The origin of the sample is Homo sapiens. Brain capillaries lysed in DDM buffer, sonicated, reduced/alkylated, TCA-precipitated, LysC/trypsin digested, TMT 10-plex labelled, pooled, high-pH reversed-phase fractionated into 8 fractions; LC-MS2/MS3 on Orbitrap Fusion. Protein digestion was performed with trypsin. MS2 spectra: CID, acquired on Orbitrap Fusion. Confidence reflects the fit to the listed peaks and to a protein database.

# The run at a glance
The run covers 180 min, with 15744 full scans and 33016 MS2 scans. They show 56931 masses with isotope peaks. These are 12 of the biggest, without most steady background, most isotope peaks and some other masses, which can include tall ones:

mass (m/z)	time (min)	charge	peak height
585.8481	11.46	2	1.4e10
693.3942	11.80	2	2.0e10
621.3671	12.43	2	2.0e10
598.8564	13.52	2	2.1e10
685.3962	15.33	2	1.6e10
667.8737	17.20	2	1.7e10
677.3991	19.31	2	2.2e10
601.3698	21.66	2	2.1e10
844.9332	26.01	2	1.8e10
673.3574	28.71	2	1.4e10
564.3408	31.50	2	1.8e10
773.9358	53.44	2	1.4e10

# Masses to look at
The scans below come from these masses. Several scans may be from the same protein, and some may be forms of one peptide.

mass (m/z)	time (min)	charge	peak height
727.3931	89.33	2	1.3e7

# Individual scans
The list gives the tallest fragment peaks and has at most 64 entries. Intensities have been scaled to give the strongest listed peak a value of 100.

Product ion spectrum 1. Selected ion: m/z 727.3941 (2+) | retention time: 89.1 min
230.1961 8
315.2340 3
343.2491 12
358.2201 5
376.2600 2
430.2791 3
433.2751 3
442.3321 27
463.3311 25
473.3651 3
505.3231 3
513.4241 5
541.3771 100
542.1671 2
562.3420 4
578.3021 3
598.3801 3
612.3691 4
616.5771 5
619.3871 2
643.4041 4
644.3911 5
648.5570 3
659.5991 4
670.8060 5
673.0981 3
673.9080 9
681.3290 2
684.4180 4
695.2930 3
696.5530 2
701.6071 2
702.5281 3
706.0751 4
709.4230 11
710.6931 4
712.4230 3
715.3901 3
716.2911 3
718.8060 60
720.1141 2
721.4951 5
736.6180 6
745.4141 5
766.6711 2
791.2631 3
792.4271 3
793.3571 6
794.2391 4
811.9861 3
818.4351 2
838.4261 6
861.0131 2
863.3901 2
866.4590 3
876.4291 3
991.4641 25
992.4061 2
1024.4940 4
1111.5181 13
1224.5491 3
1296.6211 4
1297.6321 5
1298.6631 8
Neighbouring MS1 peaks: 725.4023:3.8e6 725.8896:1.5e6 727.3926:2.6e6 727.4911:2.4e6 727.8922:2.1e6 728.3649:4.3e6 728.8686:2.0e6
Marked peaks: 376.2600 [y1 +K[+229.1629]]; 838.4261 [y5]; 1024.4940 [y6 +W]; 1111.5181 [y7 +S]; 343.2491 [b1 +[+229.1629]-I]; 430.2791 [b2 +S]; 745.4141 [b4 +WE]; 876.4291 [b5 +M]; 991.4641 [b6 +D]
Ranking:
1. [+229.1629]-ISWEMDSK[+229.1629] [90%]
From: Phytanoyl-CoA hydroxylase-interacting protein-like (PHYHIPL, Q96FC7)

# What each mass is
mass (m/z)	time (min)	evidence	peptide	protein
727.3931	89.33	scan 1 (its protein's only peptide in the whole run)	[+229.1629]-ISWEMDSK[+229.1629]	PHYHIPL (rests on one peptide)